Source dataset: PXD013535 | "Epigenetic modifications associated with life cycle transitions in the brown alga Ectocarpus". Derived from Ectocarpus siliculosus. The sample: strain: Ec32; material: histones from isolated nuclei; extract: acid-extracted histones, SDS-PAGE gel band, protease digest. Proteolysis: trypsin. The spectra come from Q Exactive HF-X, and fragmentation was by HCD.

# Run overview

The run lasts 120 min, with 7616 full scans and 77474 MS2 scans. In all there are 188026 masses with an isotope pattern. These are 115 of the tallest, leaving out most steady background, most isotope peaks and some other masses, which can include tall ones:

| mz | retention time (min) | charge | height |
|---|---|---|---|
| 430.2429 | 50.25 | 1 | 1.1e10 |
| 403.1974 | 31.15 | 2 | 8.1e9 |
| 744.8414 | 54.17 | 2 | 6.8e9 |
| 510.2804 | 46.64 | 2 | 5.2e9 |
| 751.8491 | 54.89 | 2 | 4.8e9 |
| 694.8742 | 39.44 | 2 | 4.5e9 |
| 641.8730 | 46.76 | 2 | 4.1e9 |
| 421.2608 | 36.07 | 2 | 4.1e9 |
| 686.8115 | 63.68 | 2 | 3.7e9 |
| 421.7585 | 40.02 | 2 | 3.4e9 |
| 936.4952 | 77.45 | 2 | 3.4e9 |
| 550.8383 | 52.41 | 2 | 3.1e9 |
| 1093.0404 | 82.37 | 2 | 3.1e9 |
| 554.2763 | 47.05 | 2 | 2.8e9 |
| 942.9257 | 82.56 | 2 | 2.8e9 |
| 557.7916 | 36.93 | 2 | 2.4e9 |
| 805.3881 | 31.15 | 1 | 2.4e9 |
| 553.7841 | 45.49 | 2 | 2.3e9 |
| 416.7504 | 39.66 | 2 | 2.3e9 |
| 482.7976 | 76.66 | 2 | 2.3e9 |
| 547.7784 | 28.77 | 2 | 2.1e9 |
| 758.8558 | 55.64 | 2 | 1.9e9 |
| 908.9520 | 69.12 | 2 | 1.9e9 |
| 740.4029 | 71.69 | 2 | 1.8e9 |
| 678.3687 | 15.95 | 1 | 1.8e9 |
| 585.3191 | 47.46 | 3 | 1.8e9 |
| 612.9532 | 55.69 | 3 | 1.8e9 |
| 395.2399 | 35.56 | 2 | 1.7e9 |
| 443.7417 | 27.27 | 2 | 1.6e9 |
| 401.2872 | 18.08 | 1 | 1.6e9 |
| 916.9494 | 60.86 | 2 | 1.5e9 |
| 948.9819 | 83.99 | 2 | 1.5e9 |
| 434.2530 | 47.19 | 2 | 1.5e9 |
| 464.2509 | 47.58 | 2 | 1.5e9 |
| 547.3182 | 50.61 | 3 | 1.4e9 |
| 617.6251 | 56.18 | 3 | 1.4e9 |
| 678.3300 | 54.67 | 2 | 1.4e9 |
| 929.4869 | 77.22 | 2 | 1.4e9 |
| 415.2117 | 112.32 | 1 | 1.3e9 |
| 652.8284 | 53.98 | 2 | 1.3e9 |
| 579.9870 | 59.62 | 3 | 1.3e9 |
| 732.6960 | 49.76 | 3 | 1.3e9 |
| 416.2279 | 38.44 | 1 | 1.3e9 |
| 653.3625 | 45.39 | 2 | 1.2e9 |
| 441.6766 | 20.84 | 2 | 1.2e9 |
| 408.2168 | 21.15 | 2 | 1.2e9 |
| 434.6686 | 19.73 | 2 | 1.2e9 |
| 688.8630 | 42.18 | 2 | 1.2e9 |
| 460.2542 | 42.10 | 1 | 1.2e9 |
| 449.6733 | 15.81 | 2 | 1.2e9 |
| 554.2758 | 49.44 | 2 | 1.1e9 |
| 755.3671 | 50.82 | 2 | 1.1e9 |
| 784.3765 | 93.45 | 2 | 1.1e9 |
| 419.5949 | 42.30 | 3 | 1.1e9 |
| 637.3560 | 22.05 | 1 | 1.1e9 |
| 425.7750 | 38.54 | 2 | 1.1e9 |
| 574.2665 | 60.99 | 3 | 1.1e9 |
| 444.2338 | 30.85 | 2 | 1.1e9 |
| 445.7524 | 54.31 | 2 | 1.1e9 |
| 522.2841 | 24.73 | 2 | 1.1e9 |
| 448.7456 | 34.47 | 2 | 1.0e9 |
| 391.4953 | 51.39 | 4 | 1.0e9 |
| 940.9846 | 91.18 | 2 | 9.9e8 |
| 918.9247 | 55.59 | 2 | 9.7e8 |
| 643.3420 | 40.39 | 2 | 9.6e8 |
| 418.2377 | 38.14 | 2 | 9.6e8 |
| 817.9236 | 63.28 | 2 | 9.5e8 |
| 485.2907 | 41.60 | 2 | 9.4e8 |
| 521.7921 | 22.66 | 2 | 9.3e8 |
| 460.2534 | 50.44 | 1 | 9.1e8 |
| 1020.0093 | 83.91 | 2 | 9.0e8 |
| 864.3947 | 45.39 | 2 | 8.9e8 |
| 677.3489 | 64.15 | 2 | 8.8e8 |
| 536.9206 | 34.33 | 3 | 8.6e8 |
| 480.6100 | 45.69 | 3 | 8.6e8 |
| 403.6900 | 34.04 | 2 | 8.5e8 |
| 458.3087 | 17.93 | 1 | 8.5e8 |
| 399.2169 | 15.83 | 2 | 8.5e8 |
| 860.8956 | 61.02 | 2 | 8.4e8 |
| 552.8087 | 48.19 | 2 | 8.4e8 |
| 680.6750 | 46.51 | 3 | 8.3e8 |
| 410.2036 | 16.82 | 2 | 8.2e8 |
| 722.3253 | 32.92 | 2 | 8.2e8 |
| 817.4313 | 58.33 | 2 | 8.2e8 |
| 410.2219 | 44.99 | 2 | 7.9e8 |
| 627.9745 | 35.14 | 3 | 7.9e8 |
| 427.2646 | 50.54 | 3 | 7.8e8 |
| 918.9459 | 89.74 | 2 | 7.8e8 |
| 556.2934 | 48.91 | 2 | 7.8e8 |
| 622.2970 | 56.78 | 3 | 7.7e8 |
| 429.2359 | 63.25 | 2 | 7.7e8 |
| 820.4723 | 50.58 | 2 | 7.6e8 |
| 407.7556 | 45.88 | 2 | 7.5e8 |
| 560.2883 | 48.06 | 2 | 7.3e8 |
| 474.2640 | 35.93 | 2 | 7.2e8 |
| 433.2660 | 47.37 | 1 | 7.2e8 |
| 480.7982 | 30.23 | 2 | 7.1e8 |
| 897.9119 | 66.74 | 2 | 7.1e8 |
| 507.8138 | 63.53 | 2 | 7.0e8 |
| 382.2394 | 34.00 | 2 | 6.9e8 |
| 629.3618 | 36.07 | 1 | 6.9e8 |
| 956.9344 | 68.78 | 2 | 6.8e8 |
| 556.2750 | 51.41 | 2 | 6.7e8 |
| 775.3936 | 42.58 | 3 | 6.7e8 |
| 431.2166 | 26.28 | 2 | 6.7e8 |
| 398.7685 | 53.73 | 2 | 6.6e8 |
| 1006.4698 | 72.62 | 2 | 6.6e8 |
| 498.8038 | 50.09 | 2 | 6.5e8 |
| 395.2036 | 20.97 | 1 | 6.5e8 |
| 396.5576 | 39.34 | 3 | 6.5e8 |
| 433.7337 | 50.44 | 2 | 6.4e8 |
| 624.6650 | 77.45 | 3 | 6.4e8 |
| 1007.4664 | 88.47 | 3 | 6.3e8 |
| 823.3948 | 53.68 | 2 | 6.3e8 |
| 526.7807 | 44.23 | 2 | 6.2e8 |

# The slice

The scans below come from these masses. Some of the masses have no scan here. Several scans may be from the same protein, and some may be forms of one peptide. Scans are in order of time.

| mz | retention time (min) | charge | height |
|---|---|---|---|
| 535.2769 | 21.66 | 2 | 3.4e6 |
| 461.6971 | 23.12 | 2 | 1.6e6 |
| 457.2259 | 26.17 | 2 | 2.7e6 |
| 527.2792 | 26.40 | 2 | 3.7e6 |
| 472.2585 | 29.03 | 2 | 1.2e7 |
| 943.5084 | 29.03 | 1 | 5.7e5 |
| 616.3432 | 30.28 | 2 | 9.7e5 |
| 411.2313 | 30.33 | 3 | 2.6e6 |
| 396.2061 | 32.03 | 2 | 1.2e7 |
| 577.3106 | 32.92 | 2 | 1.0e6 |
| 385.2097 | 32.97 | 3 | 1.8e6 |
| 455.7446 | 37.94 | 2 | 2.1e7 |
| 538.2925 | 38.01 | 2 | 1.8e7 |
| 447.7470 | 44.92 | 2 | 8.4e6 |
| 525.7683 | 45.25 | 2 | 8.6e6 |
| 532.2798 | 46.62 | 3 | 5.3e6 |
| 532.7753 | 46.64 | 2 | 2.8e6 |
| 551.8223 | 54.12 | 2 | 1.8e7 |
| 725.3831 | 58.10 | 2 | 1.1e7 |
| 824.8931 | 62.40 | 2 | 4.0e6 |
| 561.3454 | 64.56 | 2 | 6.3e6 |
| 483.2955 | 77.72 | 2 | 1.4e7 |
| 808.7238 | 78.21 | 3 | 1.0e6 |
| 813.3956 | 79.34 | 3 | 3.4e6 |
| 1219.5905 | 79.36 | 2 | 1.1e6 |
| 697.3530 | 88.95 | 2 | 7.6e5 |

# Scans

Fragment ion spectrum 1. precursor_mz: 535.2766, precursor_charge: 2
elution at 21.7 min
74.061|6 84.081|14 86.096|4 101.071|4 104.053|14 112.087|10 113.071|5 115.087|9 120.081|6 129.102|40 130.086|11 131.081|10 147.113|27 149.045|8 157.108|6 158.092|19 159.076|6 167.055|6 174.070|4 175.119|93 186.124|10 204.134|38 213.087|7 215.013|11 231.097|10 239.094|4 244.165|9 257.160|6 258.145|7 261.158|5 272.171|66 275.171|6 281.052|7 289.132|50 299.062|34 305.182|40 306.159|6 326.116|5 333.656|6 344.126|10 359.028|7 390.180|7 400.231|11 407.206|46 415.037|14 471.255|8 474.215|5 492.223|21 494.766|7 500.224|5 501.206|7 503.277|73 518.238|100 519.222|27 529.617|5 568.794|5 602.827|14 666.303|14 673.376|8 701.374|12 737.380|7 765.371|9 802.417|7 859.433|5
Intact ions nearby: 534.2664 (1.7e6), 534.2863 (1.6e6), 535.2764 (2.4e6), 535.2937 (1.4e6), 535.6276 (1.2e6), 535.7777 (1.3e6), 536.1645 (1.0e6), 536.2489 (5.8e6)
Candidates, best first:
1) RM[Oxidation]FNTVTGK 99%
From: UDP-glucose 6-dehydrogenase (UGD, D7FGR7)
Ions assigned: 147.11: y1, 204.13: y2, 305.18: y3, 666.30: b5, 333.66: b5(2+), 765.37: b6, 129.10: y1-H2O, 130.09: y1-NH3, 186.12: y2-H2O, 701.37: b6-CH4SO, 802.42: b7-CH4SO, 737.38: a6, 503.28: precursor-CH4SO(2+), 74.06: T immonium, 84.08: K-NH3 immonium, 104.05: M immonium, 112.09: R-NH3 immonium, 120.08: F immonium

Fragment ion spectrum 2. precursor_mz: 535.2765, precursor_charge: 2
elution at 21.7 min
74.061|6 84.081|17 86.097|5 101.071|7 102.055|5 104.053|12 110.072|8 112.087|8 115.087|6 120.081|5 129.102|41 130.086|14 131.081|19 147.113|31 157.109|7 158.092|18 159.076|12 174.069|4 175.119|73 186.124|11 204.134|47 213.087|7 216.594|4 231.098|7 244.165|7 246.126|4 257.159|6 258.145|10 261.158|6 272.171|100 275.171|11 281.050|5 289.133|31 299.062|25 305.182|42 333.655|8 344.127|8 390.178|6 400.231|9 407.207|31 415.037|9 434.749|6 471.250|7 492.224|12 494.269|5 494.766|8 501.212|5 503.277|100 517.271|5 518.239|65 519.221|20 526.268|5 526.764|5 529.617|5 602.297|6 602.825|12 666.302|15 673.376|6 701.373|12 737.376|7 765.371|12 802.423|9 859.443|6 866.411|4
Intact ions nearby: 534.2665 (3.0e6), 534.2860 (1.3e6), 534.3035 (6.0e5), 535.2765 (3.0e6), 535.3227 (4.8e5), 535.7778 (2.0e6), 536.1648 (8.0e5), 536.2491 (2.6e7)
The same precursor as scan 1 and at about the same time. Shared peaks include scan 1's b5, b5(2+), b6, y1, y2 and y3.
Candidates, best first:
1) RM[Oxidation]FNTVTGK 99%
From: UDP-glucose 6-dehydrogenase (UGD, D7FGR7)
Ions assigned: 147.11: y1, 204.13: y2, 305.18: y3, 666.30: b5, 333.66: b5(2+), 765.37: b6, 866.41: b7, 129.10: y1-H2O, 130.09: y1-NH3, 186.12: y2-H2O, 701.37: b6-CH4SO, 802.42: b7-CH4SO, 859.44: b8-CH4SO, 737.38: a6, 503.28: precursor-CH4SO(2+), 526.27: precursor-H2O(2+), 526.76: precursor-NH3(2+), 74.06: T immonium, 84.08: K-NH3 immonium, 104.05: M immonium, 112.09: R-NH3 immonium, 120.08: F immonium

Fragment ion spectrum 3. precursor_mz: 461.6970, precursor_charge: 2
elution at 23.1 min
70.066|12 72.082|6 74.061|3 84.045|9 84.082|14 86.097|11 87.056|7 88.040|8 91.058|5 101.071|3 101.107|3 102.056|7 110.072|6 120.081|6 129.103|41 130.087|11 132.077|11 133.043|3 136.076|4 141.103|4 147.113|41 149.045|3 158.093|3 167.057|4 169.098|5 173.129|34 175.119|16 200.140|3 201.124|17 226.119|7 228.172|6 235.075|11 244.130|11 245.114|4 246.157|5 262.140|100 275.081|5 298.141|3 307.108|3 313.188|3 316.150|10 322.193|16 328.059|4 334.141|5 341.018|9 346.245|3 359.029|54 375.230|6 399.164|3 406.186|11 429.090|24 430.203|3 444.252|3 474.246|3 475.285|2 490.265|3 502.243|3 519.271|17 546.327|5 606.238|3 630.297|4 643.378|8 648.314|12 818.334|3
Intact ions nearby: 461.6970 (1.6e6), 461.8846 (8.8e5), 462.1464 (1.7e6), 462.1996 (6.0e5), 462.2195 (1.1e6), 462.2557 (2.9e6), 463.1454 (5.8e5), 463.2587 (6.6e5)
Candidates, best first:
1) NC[Carbamidomethyl]ELC[Carbamidomethyl]AR 99%
From: UDP-glucose 6-dehydrogenase (UGD, D7FGR7)
Ions assigned: 175.12: y1, 246.16: y2, 406.19: y3, 519.27: y4, 648.31: y5, 275.08: b2, 158.09: y1-NH3, 502.24: y4-NH3, 630.30: y5-H2O, 316.15: y5-NH3(2+), 87.06: a1, 84.05: E-H2O immonium, 86.10: L/I immonium, 102.06: E immonium, 133.04: C(cam) immonium
Likely co-fragmented peptide: M[Oxidation]FGM[Oxidation]GGGAPAEAKK (3+, m/z 461.88): 147.11: y1, 346.25: y3, 475.29: y4, 546.33: y5, 643.38: y6

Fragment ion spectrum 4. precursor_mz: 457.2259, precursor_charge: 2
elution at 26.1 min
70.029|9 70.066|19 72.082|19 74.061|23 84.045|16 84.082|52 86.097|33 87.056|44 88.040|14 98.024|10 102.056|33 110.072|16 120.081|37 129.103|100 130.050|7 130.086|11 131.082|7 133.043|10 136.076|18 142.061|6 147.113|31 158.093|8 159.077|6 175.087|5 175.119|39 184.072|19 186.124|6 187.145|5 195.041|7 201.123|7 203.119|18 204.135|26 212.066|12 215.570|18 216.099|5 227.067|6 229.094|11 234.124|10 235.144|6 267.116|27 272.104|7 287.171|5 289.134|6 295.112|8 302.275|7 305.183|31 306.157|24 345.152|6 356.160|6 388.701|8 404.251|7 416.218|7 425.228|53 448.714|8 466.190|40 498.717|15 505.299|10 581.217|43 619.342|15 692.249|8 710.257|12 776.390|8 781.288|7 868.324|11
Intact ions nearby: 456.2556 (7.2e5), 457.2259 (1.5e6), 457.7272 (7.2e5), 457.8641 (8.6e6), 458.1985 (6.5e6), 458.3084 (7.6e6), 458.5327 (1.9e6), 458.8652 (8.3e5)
Relative to scan 2, the neutral mass is about 156.10 Da lighter. Recurring here: scan 2's y1, y2 and y3.
Candidates, best first:
1) M[Oxidation]FNTVTGK 99%
From: UDP-glucose 6-dehydrogenase (UGD, D7FGR7)
Ions assigned: 147.11: y1, 204.14: y2, 305.18: y3, 404.25: y4, 505.30: y5, 619.34: y6, 295.11: b2, 129.10: y1-H2O, 130.09: y1-NH3, 186.12: y2-H2O, 287.17: y3-H2O, 267.12: a2, 425.23: precursor-CH4SO(2+), 448.71: precursor-NH3(2+), 72.08: V immonium, 74.06: T immonium, 84.08: K-NH3 immonium, 87.06: N immonium, 120.08: F immonium

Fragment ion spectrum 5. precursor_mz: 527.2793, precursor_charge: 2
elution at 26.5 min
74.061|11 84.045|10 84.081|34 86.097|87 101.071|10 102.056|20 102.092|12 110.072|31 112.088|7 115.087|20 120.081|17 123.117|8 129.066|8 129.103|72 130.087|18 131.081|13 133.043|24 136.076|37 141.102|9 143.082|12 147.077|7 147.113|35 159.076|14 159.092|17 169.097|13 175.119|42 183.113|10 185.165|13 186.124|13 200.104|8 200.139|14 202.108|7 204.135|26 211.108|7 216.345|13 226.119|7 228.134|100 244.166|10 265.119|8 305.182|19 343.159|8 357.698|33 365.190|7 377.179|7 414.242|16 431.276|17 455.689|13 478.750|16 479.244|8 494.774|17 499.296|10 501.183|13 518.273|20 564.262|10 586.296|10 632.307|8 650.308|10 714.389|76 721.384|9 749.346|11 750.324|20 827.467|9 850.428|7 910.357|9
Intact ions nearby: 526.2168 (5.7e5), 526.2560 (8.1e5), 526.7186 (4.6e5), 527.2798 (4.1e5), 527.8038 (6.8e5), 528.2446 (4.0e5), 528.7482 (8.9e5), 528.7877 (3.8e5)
Compared with scan 2, this peptide measures about 15.99 Da lighter. The peaks in common include that scan's y1, y2 and y3. Moved by the same mass: scan 2's b5 to 650.31, b7 to 850.43.
Candidates, best first:
1) RMFNTVTGK 90%
From: UDP-glucose 6-dehydrogenase (UGD, D7FGR7)
Ions assigned: 147.11: y1, 204.14: y2, 305.18: y3, 650.31: b5, 850.43: b7, 129.10: y1-H2O, 130.09: y1-NH3, 186.12: y2-H2O, 632.31: b5-H2O, 518.27: precursor-H2O(2+), 74.06: T immonium, 84.08: K-NH3 immonium, 112.09: R-NH3 immonium, 120.08: F immonium

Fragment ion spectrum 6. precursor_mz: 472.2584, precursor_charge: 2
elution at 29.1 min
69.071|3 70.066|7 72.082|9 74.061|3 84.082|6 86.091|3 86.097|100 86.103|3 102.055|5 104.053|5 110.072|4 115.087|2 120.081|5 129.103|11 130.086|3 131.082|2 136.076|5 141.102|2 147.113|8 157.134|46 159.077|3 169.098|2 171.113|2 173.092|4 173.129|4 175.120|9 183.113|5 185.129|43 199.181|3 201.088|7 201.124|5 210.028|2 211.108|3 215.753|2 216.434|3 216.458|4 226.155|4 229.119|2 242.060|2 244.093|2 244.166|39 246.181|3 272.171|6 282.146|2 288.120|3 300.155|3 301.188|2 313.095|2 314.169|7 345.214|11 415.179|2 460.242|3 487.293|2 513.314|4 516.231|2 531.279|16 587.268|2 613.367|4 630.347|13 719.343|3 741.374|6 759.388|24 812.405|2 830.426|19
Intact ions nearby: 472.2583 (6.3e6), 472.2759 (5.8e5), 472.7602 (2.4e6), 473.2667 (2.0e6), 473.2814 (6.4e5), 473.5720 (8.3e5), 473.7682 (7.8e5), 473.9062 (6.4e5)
Candidates, best first:
1) IAEVADTPK 99%
From: UDP-glucose 6-dehydrogenase (UGD, D7FGR7)
Ions assigned: 147.11: y1, 244.17: y2, 345.21: y3, 460.24: y4, 531.28: y5, 630.35: y6, 759.39: y7, 830.43: y8, 185.13: b2, 314.17: b3, 129.10: y1-H2O, 130.09: y1-NH3, 226.16: y2-H2O, 741.37: y7-H2O, 157.13: a2, 171.11: internal VA, 173.09: internal AE-CO, 201.09: internal AE, 201.12: internal EV-CO, 211.11: internal EV-H2O, 229.12: internal EV, 282.15: internal AEV-H2O, 288.12: internal ADT, 300.16: internal AEV, 70.07: P immonium, 72.08: V immonium, 74.06: T immonium, 84.08: K-NH3 immonium, 86.10: L/I immonium, 102.06: E immonium

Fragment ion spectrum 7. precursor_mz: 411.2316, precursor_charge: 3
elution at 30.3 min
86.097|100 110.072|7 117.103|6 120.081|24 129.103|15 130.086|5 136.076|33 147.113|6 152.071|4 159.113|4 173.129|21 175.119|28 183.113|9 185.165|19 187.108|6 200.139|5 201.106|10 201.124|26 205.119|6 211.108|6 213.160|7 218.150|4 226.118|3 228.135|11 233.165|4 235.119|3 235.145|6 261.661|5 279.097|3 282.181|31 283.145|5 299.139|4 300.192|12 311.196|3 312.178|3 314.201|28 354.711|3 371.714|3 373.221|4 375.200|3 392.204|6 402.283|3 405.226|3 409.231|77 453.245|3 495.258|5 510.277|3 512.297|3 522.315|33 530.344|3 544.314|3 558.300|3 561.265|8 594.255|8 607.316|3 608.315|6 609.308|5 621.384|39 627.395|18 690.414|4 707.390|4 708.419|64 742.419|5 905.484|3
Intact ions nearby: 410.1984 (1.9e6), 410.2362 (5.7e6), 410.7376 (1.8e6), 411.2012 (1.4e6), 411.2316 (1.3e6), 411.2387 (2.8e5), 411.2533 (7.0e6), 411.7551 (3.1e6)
Candidates, best first:
1) VQVYDPQVKR 99%
From: UDP-glucose 6-dehydrogenase (UGD, D7FGR7)
Ions assigned: 175.12: y1, 402.28: y3, 530.34: y4, 627.40: y5, 314.20: y5(2+), 742.42: y6, 371.71: y6(2+), 905.48: y7, 453.25: y7(2+), 228.14: b2, 558.30: y9-NH3(2+), 211.11: b2-NH3, 200.14: a2, 405.23: precursor-H2O(3+), 136.08: Y immonium
Likely co-fragmented peptide: ISVLPHR (2+, m/z 411.25): 201.12: b2, 300.19: b3, 312.18: y2, 409.23: y3, 522.32: y4, 621.38: y5, 708.42: y6

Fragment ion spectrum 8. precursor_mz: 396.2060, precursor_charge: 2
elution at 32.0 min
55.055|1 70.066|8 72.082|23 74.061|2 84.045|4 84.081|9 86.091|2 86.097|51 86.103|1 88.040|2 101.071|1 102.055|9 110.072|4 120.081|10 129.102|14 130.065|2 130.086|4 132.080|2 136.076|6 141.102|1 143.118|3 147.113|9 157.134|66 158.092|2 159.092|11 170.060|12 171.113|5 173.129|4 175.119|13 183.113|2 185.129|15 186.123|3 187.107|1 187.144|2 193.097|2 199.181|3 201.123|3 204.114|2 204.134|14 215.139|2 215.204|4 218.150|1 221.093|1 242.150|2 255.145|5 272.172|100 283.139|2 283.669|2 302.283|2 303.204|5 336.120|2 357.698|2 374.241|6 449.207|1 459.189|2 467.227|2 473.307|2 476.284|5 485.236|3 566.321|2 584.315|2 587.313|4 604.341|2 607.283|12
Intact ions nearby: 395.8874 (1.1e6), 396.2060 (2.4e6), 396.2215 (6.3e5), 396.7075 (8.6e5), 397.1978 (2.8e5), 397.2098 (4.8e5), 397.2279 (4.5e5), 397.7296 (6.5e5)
Candidates, best first:
1) ALGYDPR 80%
2) anything else 20%
From: UDP-glucose 6-dehydrogenase (UGD, D7FGR7), if the peptide is right
Ions assigned: 175.12: y1, 272.17: y2, 607.28: y5, 185.13: b2, 242.15: b3, 158.09: y1-NH3, 255.15: y2-NH3, 157.13: a2, 143.12: internal LG-CO, 171.11: internal LG, 193.10: internal GY-CO, 221.09: internal GY, 336.12: internal GYD, 449.21: internal LGYD, 70.07: P immonium, 86.10: L/I immonium, 88.04: D immonium, 136.08: Y immonium

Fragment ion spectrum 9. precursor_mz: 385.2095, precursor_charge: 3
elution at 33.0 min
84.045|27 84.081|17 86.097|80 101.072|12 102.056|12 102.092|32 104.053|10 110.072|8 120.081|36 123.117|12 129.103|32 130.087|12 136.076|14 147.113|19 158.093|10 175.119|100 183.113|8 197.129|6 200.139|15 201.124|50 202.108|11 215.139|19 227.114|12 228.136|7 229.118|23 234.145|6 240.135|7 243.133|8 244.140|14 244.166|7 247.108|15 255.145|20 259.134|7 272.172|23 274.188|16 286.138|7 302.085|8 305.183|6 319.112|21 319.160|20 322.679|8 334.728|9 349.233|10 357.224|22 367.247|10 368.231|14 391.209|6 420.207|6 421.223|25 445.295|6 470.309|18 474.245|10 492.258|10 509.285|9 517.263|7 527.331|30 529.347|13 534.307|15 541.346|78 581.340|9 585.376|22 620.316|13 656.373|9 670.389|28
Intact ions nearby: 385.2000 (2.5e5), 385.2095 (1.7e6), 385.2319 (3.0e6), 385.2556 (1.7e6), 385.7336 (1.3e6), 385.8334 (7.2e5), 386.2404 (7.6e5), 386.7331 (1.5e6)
Candidates, best first:
1) SRFTQLM[Oxidation]VR 99%
From: UDP-glucose 6-dehydrogenase (UGD, D7FGR7)
Ions assigned: 175.12: y1, 274.19: y2, 421.22: y3, 534.31: y4, 244.14: b2, 391.21: b3, 492.26: b4, 620.32: b5, 158.09: y1-NH3, 357.22: y3-CH4SO, 470.31: y4-CH4SO, 227.11: b2-NH3, 474.25: b4-H2O, 84.05: Q-NH3 immonium, 86.10: L/I immonium, 101.07: Q immonium, 104.05: M immonium, 120.08: F immonium

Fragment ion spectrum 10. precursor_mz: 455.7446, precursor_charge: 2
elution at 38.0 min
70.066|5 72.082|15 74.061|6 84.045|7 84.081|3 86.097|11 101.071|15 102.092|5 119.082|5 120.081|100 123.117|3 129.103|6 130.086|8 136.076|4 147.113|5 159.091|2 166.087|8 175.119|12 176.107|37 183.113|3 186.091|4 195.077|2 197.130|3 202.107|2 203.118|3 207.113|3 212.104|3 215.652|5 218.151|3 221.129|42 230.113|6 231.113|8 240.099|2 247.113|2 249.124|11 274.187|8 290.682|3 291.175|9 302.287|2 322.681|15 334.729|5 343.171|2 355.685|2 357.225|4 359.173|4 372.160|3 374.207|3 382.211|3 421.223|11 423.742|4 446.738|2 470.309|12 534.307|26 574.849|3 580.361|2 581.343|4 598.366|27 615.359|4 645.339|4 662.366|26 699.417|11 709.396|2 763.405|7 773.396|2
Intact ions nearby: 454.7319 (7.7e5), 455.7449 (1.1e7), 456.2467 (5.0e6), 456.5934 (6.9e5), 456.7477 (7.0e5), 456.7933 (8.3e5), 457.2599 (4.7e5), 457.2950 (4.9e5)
Compared with scan 9, the neutral mass is about 243.13 Da lighter. Recurring here: scan 9's y1, y2, y3 and y4. Moved by the same mass: that scan's b4 to 249.12 (b2 here).
Candidates, best first:
1) FTQLM[Oxidation]VR 99%
From: UDP-glucose 6-dehydrogenase (UGD, D7FGR7)
Ions assigned: 175.12: y1, 274.19: y2, 421.22: y3, 534.31: y4, 662.37: y5, 382.21: y6(2+), 249.12: b2, 357.23: y3-CH4SO, 470.31: y4-CH4SO, 598.37: y5-CH4SO, 645.34: y5-NH3, 699.42: y6-CH4SO, 231.11: b2-H2O, 359.17: b3-H2O, 221.13: a2, 446.74: precursor-H2O(2+), 212.10: internal TQ-H2O, 230.11: internal TQ, 247.11: internal M[Oxidation]V, 72.08: V immonium, 74.06: T immonium, 84.05: Q-NH3 immonium, 86.10: L/I immonium, 101.07: Q immonium, 120.08: F immonium

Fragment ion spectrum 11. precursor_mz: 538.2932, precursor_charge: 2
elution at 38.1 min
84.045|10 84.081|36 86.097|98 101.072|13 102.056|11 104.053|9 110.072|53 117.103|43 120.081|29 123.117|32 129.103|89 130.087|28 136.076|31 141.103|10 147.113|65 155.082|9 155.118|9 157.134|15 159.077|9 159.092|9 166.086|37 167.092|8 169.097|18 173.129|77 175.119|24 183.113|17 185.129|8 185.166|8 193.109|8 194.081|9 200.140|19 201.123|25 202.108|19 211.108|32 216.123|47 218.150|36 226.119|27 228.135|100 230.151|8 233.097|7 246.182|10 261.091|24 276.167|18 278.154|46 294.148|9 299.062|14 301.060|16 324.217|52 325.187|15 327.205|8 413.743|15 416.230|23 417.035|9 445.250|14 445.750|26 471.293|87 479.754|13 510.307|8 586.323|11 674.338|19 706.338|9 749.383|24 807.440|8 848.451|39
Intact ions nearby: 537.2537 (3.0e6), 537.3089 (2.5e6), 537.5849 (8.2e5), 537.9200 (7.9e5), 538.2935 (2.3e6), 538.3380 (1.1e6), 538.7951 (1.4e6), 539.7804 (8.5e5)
Against scan 7, the neutral mass is about 156.10 Da lighter. Recurring here: that scan's b2. Moved by the same mass: scan 7's y3 to 246.18 (y2 here), y5 to 471.29 (y4 here), y6 to 586.32 (y5 here), y7 to 749.38 (y6 here).
Candidates, best first:
1) VQVYDPQVK 99%
From: UDP-glucose 6-dehydrogenase (UGD, D7FGR7)
Ions assigned: 147.11: y1, 246.18: y2, 471.29: y4, 586.32: y5, 749.38: y6, 848.45: y7, 228.14: b2, 327.21: b3, 129.10: y1-H2O, 130.09: y1-NH3, 479.75: y8-H2O(2+), 211.11: b2-NH3, 200.14: a2, 325.19: internal PQV, 84.05: Q-NH3 immonium, 84.08: K-NH3 immonium, 101.07: Q immonium, 136.08: Y immonium

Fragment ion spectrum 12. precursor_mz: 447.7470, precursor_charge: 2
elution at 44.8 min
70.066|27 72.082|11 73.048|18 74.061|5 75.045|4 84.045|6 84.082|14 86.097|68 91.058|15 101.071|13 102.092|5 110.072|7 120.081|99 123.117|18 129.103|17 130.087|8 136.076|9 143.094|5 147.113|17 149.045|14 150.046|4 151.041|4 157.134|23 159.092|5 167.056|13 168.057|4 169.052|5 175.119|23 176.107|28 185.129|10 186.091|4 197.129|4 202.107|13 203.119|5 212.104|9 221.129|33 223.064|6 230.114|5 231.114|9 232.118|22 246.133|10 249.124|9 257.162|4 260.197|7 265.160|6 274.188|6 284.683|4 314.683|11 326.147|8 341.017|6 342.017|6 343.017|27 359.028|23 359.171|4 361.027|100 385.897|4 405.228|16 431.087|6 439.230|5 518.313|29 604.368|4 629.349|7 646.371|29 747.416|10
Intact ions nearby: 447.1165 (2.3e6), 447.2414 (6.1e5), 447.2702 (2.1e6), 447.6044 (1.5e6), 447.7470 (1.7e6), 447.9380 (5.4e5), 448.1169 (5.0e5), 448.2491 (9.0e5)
Against scan 10, this peptide measures about 16.00 Da lighter. Shared peaks include scan 10's b2, y1 and y2. Moved by the same mass: that scan's y3 to 405.23, y4 to 518.31, y5 to 646.37.
Candidates, best first:
1) FTQLMVR 99%
From: UDP-glucose 6-dehydrogenase (UGD, D7FGR7)
Ions assigned: 175.12: y1, 274.19: y2, 405.23: y3, 518.31: y4, 646.37: y5, 747.42: y6, 249.12: b2, 257.16: y2-NH3, 629.35: y5-NH3, 231.11: b2-H2O, 359.17: b3-H2O, 221.13: a2, 439.23: precursor-NH3(2+), 72.08: V immonium, 74.06: T immonium, 84.05: Q-NH3 immonium, 86.10: L/I immonium, 101.07: Q immonium, 120.08: F immonium

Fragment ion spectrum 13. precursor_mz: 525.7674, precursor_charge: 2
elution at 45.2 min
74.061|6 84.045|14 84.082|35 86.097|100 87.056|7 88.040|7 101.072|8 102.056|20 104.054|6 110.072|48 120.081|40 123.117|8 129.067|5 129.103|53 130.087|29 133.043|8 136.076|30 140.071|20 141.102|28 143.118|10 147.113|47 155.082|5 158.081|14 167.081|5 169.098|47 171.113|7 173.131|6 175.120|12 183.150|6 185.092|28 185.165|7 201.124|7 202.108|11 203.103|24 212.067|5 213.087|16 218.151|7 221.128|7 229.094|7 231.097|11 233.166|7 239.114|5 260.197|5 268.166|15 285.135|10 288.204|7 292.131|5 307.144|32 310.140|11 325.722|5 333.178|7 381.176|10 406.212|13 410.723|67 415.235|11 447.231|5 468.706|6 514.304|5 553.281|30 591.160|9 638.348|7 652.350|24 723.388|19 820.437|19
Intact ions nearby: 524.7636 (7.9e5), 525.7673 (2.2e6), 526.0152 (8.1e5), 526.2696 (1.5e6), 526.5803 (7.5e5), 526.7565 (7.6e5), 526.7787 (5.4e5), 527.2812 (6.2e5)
Candidates, best first:
1) ETPAVFVC[Carbamidomethyl]K 99%
From: UDP-glucose 6-dehydrogenase (UGD, D7FGR7)
Ions assigned: 147.11: y1, 307.14: y2, 406.21: y3, 553.28: y4, 652.35: y5, 723.39: y6, 820.44: y7, 410.72: y7(2+), 231.10: b2, 129.10: y1-H2O, 130.09: y1-NH3, 213.09: b2-H2O, 310.14: b3-H2O, 381.18: b4-H2O, 102.06: a1, 203.10: a2, 268.17: internal PAV, 415.24: internal PAVF, 514.30: internal PAVFV, 74.06: T immonium, 84.05: E-H2O immonium, 84.08: K-NH3 immonium, 120.08: F immonium, 133.04: C(cam) immonium

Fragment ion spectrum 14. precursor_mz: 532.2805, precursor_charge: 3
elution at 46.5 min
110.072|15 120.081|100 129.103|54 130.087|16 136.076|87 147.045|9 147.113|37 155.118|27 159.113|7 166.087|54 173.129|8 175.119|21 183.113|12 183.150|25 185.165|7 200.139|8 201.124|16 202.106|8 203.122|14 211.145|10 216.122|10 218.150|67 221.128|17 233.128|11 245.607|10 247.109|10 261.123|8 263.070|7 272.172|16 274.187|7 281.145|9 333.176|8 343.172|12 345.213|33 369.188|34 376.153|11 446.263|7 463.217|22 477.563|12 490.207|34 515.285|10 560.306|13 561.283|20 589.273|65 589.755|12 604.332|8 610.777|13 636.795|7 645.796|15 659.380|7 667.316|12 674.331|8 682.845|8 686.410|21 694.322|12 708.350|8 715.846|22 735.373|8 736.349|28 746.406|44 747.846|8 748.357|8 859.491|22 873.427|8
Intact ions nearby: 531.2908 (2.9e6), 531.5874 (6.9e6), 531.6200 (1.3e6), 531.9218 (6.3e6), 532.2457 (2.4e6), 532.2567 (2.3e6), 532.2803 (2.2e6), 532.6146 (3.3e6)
Candidates, best first:
1) RADM[Oxidation]VFISVNTPTK 99%
From: UDP-glucose 6-dehydrogenase (UGD, D7FGR7)
Ions assigned: 147.11: y1, 345.21: y3, 446.26: y4, 560.31: y5, 659.38: y6, 746.41: y7, 859.49: y8, 343.17: b3, 490.21: b4, 245.61: b4(2+), 589.27: b5, 736.35: b6, 674.33: b12(2+), 129.10: y1-H2O, 130.09: y1-NH3, 561.28: a5, 708.35: a6, 120.08: F immonium

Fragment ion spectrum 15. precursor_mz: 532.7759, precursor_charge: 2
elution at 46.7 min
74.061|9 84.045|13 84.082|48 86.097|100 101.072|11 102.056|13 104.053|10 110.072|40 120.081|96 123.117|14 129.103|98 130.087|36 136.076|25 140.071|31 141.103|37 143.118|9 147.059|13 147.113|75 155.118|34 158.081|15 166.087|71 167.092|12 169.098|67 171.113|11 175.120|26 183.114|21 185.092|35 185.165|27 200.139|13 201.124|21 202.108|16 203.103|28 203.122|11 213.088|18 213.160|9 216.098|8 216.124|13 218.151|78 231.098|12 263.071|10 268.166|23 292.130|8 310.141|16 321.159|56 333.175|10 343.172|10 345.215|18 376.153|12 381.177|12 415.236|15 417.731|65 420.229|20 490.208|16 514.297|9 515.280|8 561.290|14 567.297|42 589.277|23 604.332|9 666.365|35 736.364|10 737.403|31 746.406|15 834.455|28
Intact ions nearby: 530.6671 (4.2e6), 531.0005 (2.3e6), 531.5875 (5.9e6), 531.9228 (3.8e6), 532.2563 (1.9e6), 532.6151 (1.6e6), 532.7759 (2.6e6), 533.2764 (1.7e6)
Compared with scan 13, this peptide measures about 14.02 Da heavier. Recurring here: that scan's b2 and y1. Moved by the same mass: that scan's y2 to 321.16, y3 to 420.23, y4 to 567.30, y5 to 666.37, y6 to 737.40.
Candidates, best first:
1) ETPAVFVC[Propionamide]K 75%
2) anything else 25%
From: UDP-glucose 6-dehydrogenase (UGD, D7FGR7), if the peptide is right
Ions assigned: 147.11: y1, 321.16: y2, 420.23: y3, 567.30: y4, 666.37: y5, 737.40: y6, 834.46: y7, 417.73: y7(2+), 231.10: b2, 129.10: y1-H2O, 130.09: y1-NH3, 213.09: b2-H2O, 310.14: b3-H2O, 381.18: b4-H2O, 102.06: a1, 203.10: a2, 268.17: internal PAV, 415.24: internal PAVF, 74.06: T immonium, 84.05: E-H2O immonium, 84.08: K-NH3 immonium, 120.08: F immonium

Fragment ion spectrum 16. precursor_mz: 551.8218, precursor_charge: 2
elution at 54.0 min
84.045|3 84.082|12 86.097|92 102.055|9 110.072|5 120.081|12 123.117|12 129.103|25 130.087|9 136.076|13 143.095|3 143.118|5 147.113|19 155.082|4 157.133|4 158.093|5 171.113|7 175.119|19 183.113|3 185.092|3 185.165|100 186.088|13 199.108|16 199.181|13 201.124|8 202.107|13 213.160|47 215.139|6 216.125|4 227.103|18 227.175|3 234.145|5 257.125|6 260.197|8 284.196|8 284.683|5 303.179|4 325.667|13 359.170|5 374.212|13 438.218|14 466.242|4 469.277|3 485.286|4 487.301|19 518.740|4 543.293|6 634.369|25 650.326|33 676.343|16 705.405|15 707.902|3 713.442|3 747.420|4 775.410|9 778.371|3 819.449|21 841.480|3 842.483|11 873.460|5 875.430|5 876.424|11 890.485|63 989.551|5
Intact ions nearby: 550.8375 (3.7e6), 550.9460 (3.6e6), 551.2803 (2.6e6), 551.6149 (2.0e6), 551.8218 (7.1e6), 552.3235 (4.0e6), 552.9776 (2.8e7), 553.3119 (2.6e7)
Candidates, best first:
1) LVANAFLAQR 99%
From: UDP-glucose 6-dehydrogenase (UGD, D7FGR7)
Ions assigned: 175.12: y1, 303.18: y2, 374.21: y3, 487.30: y4, 634.37: y5, 705.41: y6, 819.45: y7, 890.49: y8, 989.55: y9, 213.16: b2, 284.20: b3, 469.28: b5, 158.09: y1-NH3, 873.46: y8-NH3, 185.17: a2, 143.12: internal VA-CO, 171.11: internal VA, 186.09: internal AN, 257.13: internal ANA, 84.05: Q-NH3 immonium, 86.10: L/I immonium, 120.08: F immonium

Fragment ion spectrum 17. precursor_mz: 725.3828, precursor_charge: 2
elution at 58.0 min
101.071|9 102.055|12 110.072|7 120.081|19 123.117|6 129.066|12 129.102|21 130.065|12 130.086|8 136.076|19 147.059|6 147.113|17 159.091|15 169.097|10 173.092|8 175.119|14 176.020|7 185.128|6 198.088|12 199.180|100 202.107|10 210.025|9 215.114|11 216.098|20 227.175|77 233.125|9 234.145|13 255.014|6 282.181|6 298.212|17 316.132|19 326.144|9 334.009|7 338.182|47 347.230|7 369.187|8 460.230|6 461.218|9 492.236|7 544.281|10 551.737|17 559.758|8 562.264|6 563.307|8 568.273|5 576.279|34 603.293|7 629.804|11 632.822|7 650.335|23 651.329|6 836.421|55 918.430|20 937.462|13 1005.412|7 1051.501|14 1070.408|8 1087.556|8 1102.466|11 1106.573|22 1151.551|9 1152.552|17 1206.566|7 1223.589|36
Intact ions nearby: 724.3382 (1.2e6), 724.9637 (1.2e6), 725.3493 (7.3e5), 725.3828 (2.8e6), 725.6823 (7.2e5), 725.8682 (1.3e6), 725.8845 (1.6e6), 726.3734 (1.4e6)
Candidates, best first:
1) ILATNTWSSELSK 99%
From: UDP-glucose 6-dehydrogenase (UGD, D7FGR7)
Ions assigned: 147.11: y1, 234.15: y2, 347.23: y3, 563.31: y5, 650.34: y6, 836.42: y7, 937.46: y8, 1051.50: y9, 1152.55: y10, 1223.59: y11, 227.18: b2, 298.21: b3, 129.10: y1-H2O, 130.09: y1-NH3, 460.23: y8-H2O(2+), 1206.57: y11-NH3, 603.29: y11-H2O(2+), 199.18: a2, 173.09: internal AT, 185.13: internal LA, 198.09: internal TN-H2O, 216.10: internal TN, 102.06: E immonium, 159.09: W immonium

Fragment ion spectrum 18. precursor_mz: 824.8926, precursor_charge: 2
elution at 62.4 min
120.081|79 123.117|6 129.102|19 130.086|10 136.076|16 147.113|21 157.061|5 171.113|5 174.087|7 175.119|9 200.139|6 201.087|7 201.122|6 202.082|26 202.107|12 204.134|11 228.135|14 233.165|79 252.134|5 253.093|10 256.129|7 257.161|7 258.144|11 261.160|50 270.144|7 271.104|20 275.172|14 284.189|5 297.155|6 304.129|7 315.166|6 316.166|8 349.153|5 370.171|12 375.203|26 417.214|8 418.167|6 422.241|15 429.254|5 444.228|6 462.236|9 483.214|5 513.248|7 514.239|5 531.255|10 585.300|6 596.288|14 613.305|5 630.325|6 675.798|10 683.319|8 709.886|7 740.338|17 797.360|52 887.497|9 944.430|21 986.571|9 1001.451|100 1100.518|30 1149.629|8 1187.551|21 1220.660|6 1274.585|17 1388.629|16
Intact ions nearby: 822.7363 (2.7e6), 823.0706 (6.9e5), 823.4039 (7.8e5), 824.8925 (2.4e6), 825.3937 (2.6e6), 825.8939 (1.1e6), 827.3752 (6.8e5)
Candidates, best first:
1) FLNSSVGFGGSC[Propionamide]FQK 90%
From: UDP-glucose 6-dehydrogenase (UGD, D7FGR7)
Ions assigned: 147.11: y1, 275.17: y2, 422.24: y3, 596.29: y4, 683.32: y5, 740.34: y6, 797.36: y7, 944.43: y8, 1001.45: y9, 1100.52: y10, 1187.55: y11, 1274.59: y12, 1388.63: y13, 261.16: b2, 375.20: b3, 462.24: b4, 129.10: y1-H2O, 130.09: y1-NH3, 257.16: y2-H2O, 258.14: y2-NH3, 444.23: b4-H2O, 531.26: b5-H2O, 630.33: b6-H2O, 233.17: a2, 174.09: internal NS-CO, 200.14: internal LN-CO, 202.08: internal NS, 228.14: internal LN, 297.16: internal LNS-H2O, 315.17: internal LNS, 349.15: internal FGGS, 120.08: F immonium

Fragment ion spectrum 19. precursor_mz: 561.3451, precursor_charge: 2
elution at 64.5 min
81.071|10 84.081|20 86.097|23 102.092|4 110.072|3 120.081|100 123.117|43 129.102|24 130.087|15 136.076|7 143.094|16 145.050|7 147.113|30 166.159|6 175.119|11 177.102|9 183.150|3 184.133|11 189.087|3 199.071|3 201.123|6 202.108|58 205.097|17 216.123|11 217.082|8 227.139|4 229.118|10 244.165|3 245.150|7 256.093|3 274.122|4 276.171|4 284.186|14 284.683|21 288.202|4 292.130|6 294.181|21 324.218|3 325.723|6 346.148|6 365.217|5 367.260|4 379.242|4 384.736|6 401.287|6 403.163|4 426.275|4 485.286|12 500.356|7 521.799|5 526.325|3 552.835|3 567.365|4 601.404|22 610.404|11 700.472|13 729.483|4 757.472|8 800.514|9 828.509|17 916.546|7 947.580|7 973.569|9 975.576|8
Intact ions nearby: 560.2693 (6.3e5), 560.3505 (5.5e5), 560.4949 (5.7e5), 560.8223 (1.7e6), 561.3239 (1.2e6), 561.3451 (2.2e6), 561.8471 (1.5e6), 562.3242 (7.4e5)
Candidates, best first:
1) RIAVLGFAFK 90%
From: UDP-glucose 6-dehydrogenase (UGD, D7FGR7)
Ions assigned: 147.11: y1, 294.18: y2, 365.22: y3, 610.40: b6, 757.47: b7, 379.24: b7(2+), 828.51: b8, 975.58: b9, 129.10: y1-H2O, 130.09: y1-NH3, 276.17: y2-H2O, 800.51: a8, 947.58: a9, 552.84: precursor-NH3(2+), 84.08: K-NH3 immonium, 86.10: L/I immonium, 120.08: F immonium
Likely co-fragmented peptide: FGSEVTVLIR (2+, m/z 560.82): 175.12: y1, 205.10: b2, 288.20: y2, 292.13: b3, 401.29: y3, 500.36: y4, 601.40: y5, 700.47: y6, 916.55: y8, 973.57: y9

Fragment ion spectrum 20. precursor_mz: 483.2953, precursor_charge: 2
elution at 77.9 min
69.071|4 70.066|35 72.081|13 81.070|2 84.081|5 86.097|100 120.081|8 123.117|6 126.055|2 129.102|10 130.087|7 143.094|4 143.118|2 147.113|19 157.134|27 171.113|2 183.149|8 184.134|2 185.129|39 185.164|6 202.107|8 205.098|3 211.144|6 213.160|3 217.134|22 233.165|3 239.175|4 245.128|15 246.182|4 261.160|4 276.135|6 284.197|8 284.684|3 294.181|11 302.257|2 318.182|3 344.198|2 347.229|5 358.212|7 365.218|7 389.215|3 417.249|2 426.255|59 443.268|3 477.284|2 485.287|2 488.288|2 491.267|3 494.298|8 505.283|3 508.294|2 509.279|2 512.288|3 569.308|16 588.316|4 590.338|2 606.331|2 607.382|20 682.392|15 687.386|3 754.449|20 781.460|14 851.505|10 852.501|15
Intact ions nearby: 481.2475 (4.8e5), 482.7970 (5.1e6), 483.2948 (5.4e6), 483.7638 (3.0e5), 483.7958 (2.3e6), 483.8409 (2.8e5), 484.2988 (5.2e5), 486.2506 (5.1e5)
Relative to scan 19, this peptide measures about 156.10 Da lighter. Shared peaks include that scan's y1, y2 and y3.
Candidates, best first:
1) IAVLGFAFK 99%
From: UDP-glucose 6-dehydrogenase (UGD, D7FGR7)
Ions assigned: 147.11: y1, 294.18: y2, 365.22: y3, 512.29: y4, 569.31: y5, 682.39: y6, 781.46: y7, 852.50: y8, 185.13: b2, 284.20: b3, 129.10: y1-H2O, 130.09: y1-NH3, 157.13: a2, 143.12: internal AV-CO, 171.11: internal AV, 185.16: internal VL-CO, 205.10: internal GF, 213.16: internal VL, 276.14: internal GFA, 318.18: internal LGF, 389.22: internal LGFA, 417.25: internal VLGF, 72.08: V immonium, 84.08: K-NH3 immonium, 86.10: L/I immonium, 120.08: F immonium
Likely co-fragmented peptide: IPFLFTVK (2+, m/z 482.80): 211.14: b2, 246.18: y2, 347.23: y3, 358.21: b3, 494.30: y4, 607.38: y5, 754.45: y6, 851.51: y7

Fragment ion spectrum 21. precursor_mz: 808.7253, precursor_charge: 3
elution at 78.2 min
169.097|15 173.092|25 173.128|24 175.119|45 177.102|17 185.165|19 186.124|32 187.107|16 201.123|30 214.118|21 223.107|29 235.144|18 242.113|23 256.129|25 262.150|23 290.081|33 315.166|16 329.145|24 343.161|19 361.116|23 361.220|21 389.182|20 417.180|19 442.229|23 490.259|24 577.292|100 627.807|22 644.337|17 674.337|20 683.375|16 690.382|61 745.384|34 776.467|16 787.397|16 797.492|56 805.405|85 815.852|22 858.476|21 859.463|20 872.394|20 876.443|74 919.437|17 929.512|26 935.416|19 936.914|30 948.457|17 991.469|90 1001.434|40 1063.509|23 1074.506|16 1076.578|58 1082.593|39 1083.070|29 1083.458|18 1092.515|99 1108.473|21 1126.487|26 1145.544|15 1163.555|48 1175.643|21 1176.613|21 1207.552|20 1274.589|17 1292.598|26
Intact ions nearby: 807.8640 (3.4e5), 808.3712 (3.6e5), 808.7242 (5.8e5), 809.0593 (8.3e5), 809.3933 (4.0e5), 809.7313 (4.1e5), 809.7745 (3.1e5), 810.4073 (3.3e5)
Candidates, best first:
1) VSSINSISALC[Carbamidomethyl]EATDADISEVSR 99%
From: UDP-glucose 6-dehydrogenase (UGD, D7FGR7)
Ions assigned: 175.12: y1, 262.15: y2, 361.22: y3, 490.26: y4, 577.29: y5, 690.38: y6, 805.41: y7, 876.44: y8, 991.47: y9, 1092.52: y10, 1163.56: y11, 1292.60: y12, 187.11: b2, 787.40: y7-H2O, 1074.51: y10-H2O, 1145.54: y11-H2O, 1274.59: y12-H2O, 169.10: b2-H2O, 256.13: b3-H2O, 683.38: b7-H2O, 173.09: internal AT, 173.13: internal SI-CO, 201.12: internal SI, 290.08: internal C[Carbamidomethyl]E, 315.17: internal SIN, 361.12: internal C[Carbamidomethyl]EA

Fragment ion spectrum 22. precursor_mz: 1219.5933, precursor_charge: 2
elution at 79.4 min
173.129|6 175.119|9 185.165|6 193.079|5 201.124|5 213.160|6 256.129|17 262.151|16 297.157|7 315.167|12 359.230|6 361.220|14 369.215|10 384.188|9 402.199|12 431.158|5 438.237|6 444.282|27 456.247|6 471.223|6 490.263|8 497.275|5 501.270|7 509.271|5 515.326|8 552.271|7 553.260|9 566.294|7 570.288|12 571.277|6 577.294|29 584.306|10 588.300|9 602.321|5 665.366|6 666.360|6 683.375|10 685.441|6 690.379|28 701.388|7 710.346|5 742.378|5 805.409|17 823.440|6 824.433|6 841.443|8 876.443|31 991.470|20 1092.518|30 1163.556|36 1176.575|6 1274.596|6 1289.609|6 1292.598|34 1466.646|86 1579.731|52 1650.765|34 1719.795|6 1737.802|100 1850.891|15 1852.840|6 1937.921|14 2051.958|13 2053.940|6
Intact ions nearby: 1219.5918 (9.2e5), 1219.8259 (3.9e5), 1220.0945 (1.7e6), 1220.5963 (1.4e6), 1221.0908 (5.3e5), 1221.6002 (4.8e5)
Relative to scan 21, the neutral mass is about 14.02 Da heavier. Shared peaks include scan 21's y5, y6, y7, y8, y9, y10, y11 and y12.
Candidates, best first:
1) VSSINSISALC[Propionamide]EATDADISEVSR 90%
From: UDP-glucose 6-dehydrogenase (UGD, D7FGR7)
Ions assigned: 175.12: y1, 262.15: y2, 361.22: y3, 490.26: y4, 577.29: y5, 690.38: y6, 805.41: y7, 876.44: y8, 991.47: y9, 1092.52: y10, 1163.56: y11, 1292.60: y12, 1466.65: y13, 1579.73: y14, 1650.77: y15, 1737.80: y16, 1850.89: y17, 1937.92: y18, 2051.96: y19, 501.27: b5, 588.30: b6, 701.39: b7, 1274.60: y12-H2O, 1719.80: y16-H2O, 256.13: b3-H2O, 369.22: b4-H2O, 570.29: b6-H2O, 571.28: b6-NH3, 683.38: b7-H2O, 841.44: b9-H2O, 173.13: internal SI-CO, 201.12: internal SI, 297.16: internal SIN-H2O, 315.17: internal SIN, 402.20: internal SSIN

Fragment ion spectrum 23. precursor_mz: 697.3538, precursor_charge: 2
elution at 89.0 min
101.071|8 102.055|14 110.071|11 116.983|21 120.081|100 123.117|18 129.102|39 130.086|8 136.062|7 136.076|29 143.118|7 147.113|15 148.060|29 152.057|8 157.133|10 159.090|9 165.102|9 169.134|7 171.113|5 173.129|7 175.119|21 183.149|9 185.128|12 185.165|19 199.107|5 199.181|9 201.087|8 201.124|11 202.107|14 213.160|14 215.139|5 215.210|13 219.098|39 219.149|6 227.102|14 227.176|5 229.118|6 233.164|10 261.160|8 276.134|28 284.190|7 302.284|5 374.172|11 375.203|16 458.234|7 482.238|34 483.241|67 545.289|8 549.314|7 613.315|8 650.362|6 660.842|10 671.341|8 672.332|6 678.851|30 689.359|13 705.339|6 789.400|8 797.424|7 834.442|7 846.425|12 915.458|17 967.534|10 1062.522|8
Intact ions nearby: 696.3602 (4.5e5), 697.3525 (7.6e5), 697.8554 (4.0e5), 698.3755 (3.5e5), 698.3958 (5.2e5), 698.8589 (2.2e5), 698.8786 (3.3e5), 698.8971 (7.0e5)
Candidates, best first:
1) FQVLSNPEFLAE 99%
From: UDP-glucose 6-dehydrogenase (UGD, D7FGR7)
Ions assigned: 148.06: y1, 219.10: y2, 705.34: y6, 276.13: b2, 375.20: b3, 689.36: b6, 915.46: b8, 1062.52: b9, 201.09: y2-H2O, 671.34: b6-H2O, 672.33: b6-NH3, 374.17: internal PEF, 101.07: Q immonium, 102.06: E immonium, 120.08: F immonium

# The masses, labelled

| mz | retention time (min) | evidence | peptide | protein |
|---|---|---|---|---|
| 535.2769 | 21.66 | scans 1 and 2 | RM[Oxidation]FNTVTGK | UGD |
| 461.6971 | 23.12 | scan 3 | NC[Carbamidomethyl]ELC[Carbamidomethyl]AR | UGD |
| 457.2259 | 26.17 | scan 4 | M[Oxidation]FNTVTGK | UGD |
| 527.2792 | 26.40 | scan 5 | RMFNTVTGK | UGD |
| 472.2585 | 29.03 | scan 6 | IAEVADTPK | UGD |
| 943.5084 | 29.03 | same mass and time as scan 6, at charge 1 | IAEVADTPK | UGD |
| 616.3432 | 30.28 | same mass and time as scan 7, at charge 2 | VQVYDPQVKR | UGD |
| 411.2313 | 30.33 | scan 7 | VQVYDPQVKR | UGD |
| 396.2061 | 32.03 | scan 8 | ALGYDPR (uncertain) | UGD, if the peptide is right |
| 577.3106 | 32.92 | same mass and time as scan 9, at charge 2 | SRFTQLM[Oxidation]VR | UGD |
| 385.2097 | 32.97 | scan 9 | SRFTQLM[Oxidation]VR | UGD |
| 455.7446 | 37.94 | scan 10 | FTQLM[Oxidation]VR | UGD |
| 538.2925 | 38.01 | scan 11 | VQVYDPQVK | UGD |
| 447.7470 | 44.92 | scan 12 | FTQLMVR | UGD |
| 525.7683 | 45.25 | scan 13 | ETPAVFVC[Carbamidomethyl]K | UGD |
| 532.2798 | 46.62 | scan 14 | RADM[Oxidation]VFISVNTPTK | UGD |
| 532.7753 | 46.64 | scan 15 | ETPAVFVC[Propionamide]K (uncertain) | UGD, if the peptide is right |
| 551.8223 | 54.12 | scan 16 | LVANAFLAQR | UGD |
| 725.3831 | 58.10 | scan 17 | ILATNTWSSELSK | UGD |
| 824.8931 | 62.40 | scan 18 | FLNSSVGFGGSC[Propionamide]FQK | UGD |
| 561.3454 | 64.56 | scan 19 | RIAVLGFAFK | UGD |
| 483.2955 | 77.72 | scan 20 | IAVLGFAFK | UGD |
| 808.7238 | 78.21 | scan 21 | VSSINSISALC[Carbamidomethyl]EATDADISEVSR | UGD |
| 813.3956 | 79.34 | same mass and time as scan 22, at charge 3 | VSSINSISALC[Propionamide]EATDADISEVSR | UGD |
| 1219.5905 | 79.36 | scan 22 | VSSINSISALC[Propionamide]EATDADISEVSR | UGD |
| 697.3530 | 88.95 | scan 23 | FQVLSNPEFLAE | UGD |

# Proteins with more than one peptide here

- Scans 1, 2, 3, 4, 5, 6, 7, 9, 10, 11, 12, 13, 14, 16, 17, 18, 19, 20, 21, 22 and 23: 17 peptides of UDP-glucose 6-dehydrogenase (UGD, D7FGR7). These scans cover residues 72-85, 99-105, 107-115, 144-155, 198-243, 255-269, 302-329, 337-345 and 354-363 of its 466 residues. Scans 8 and 15 may belong here too.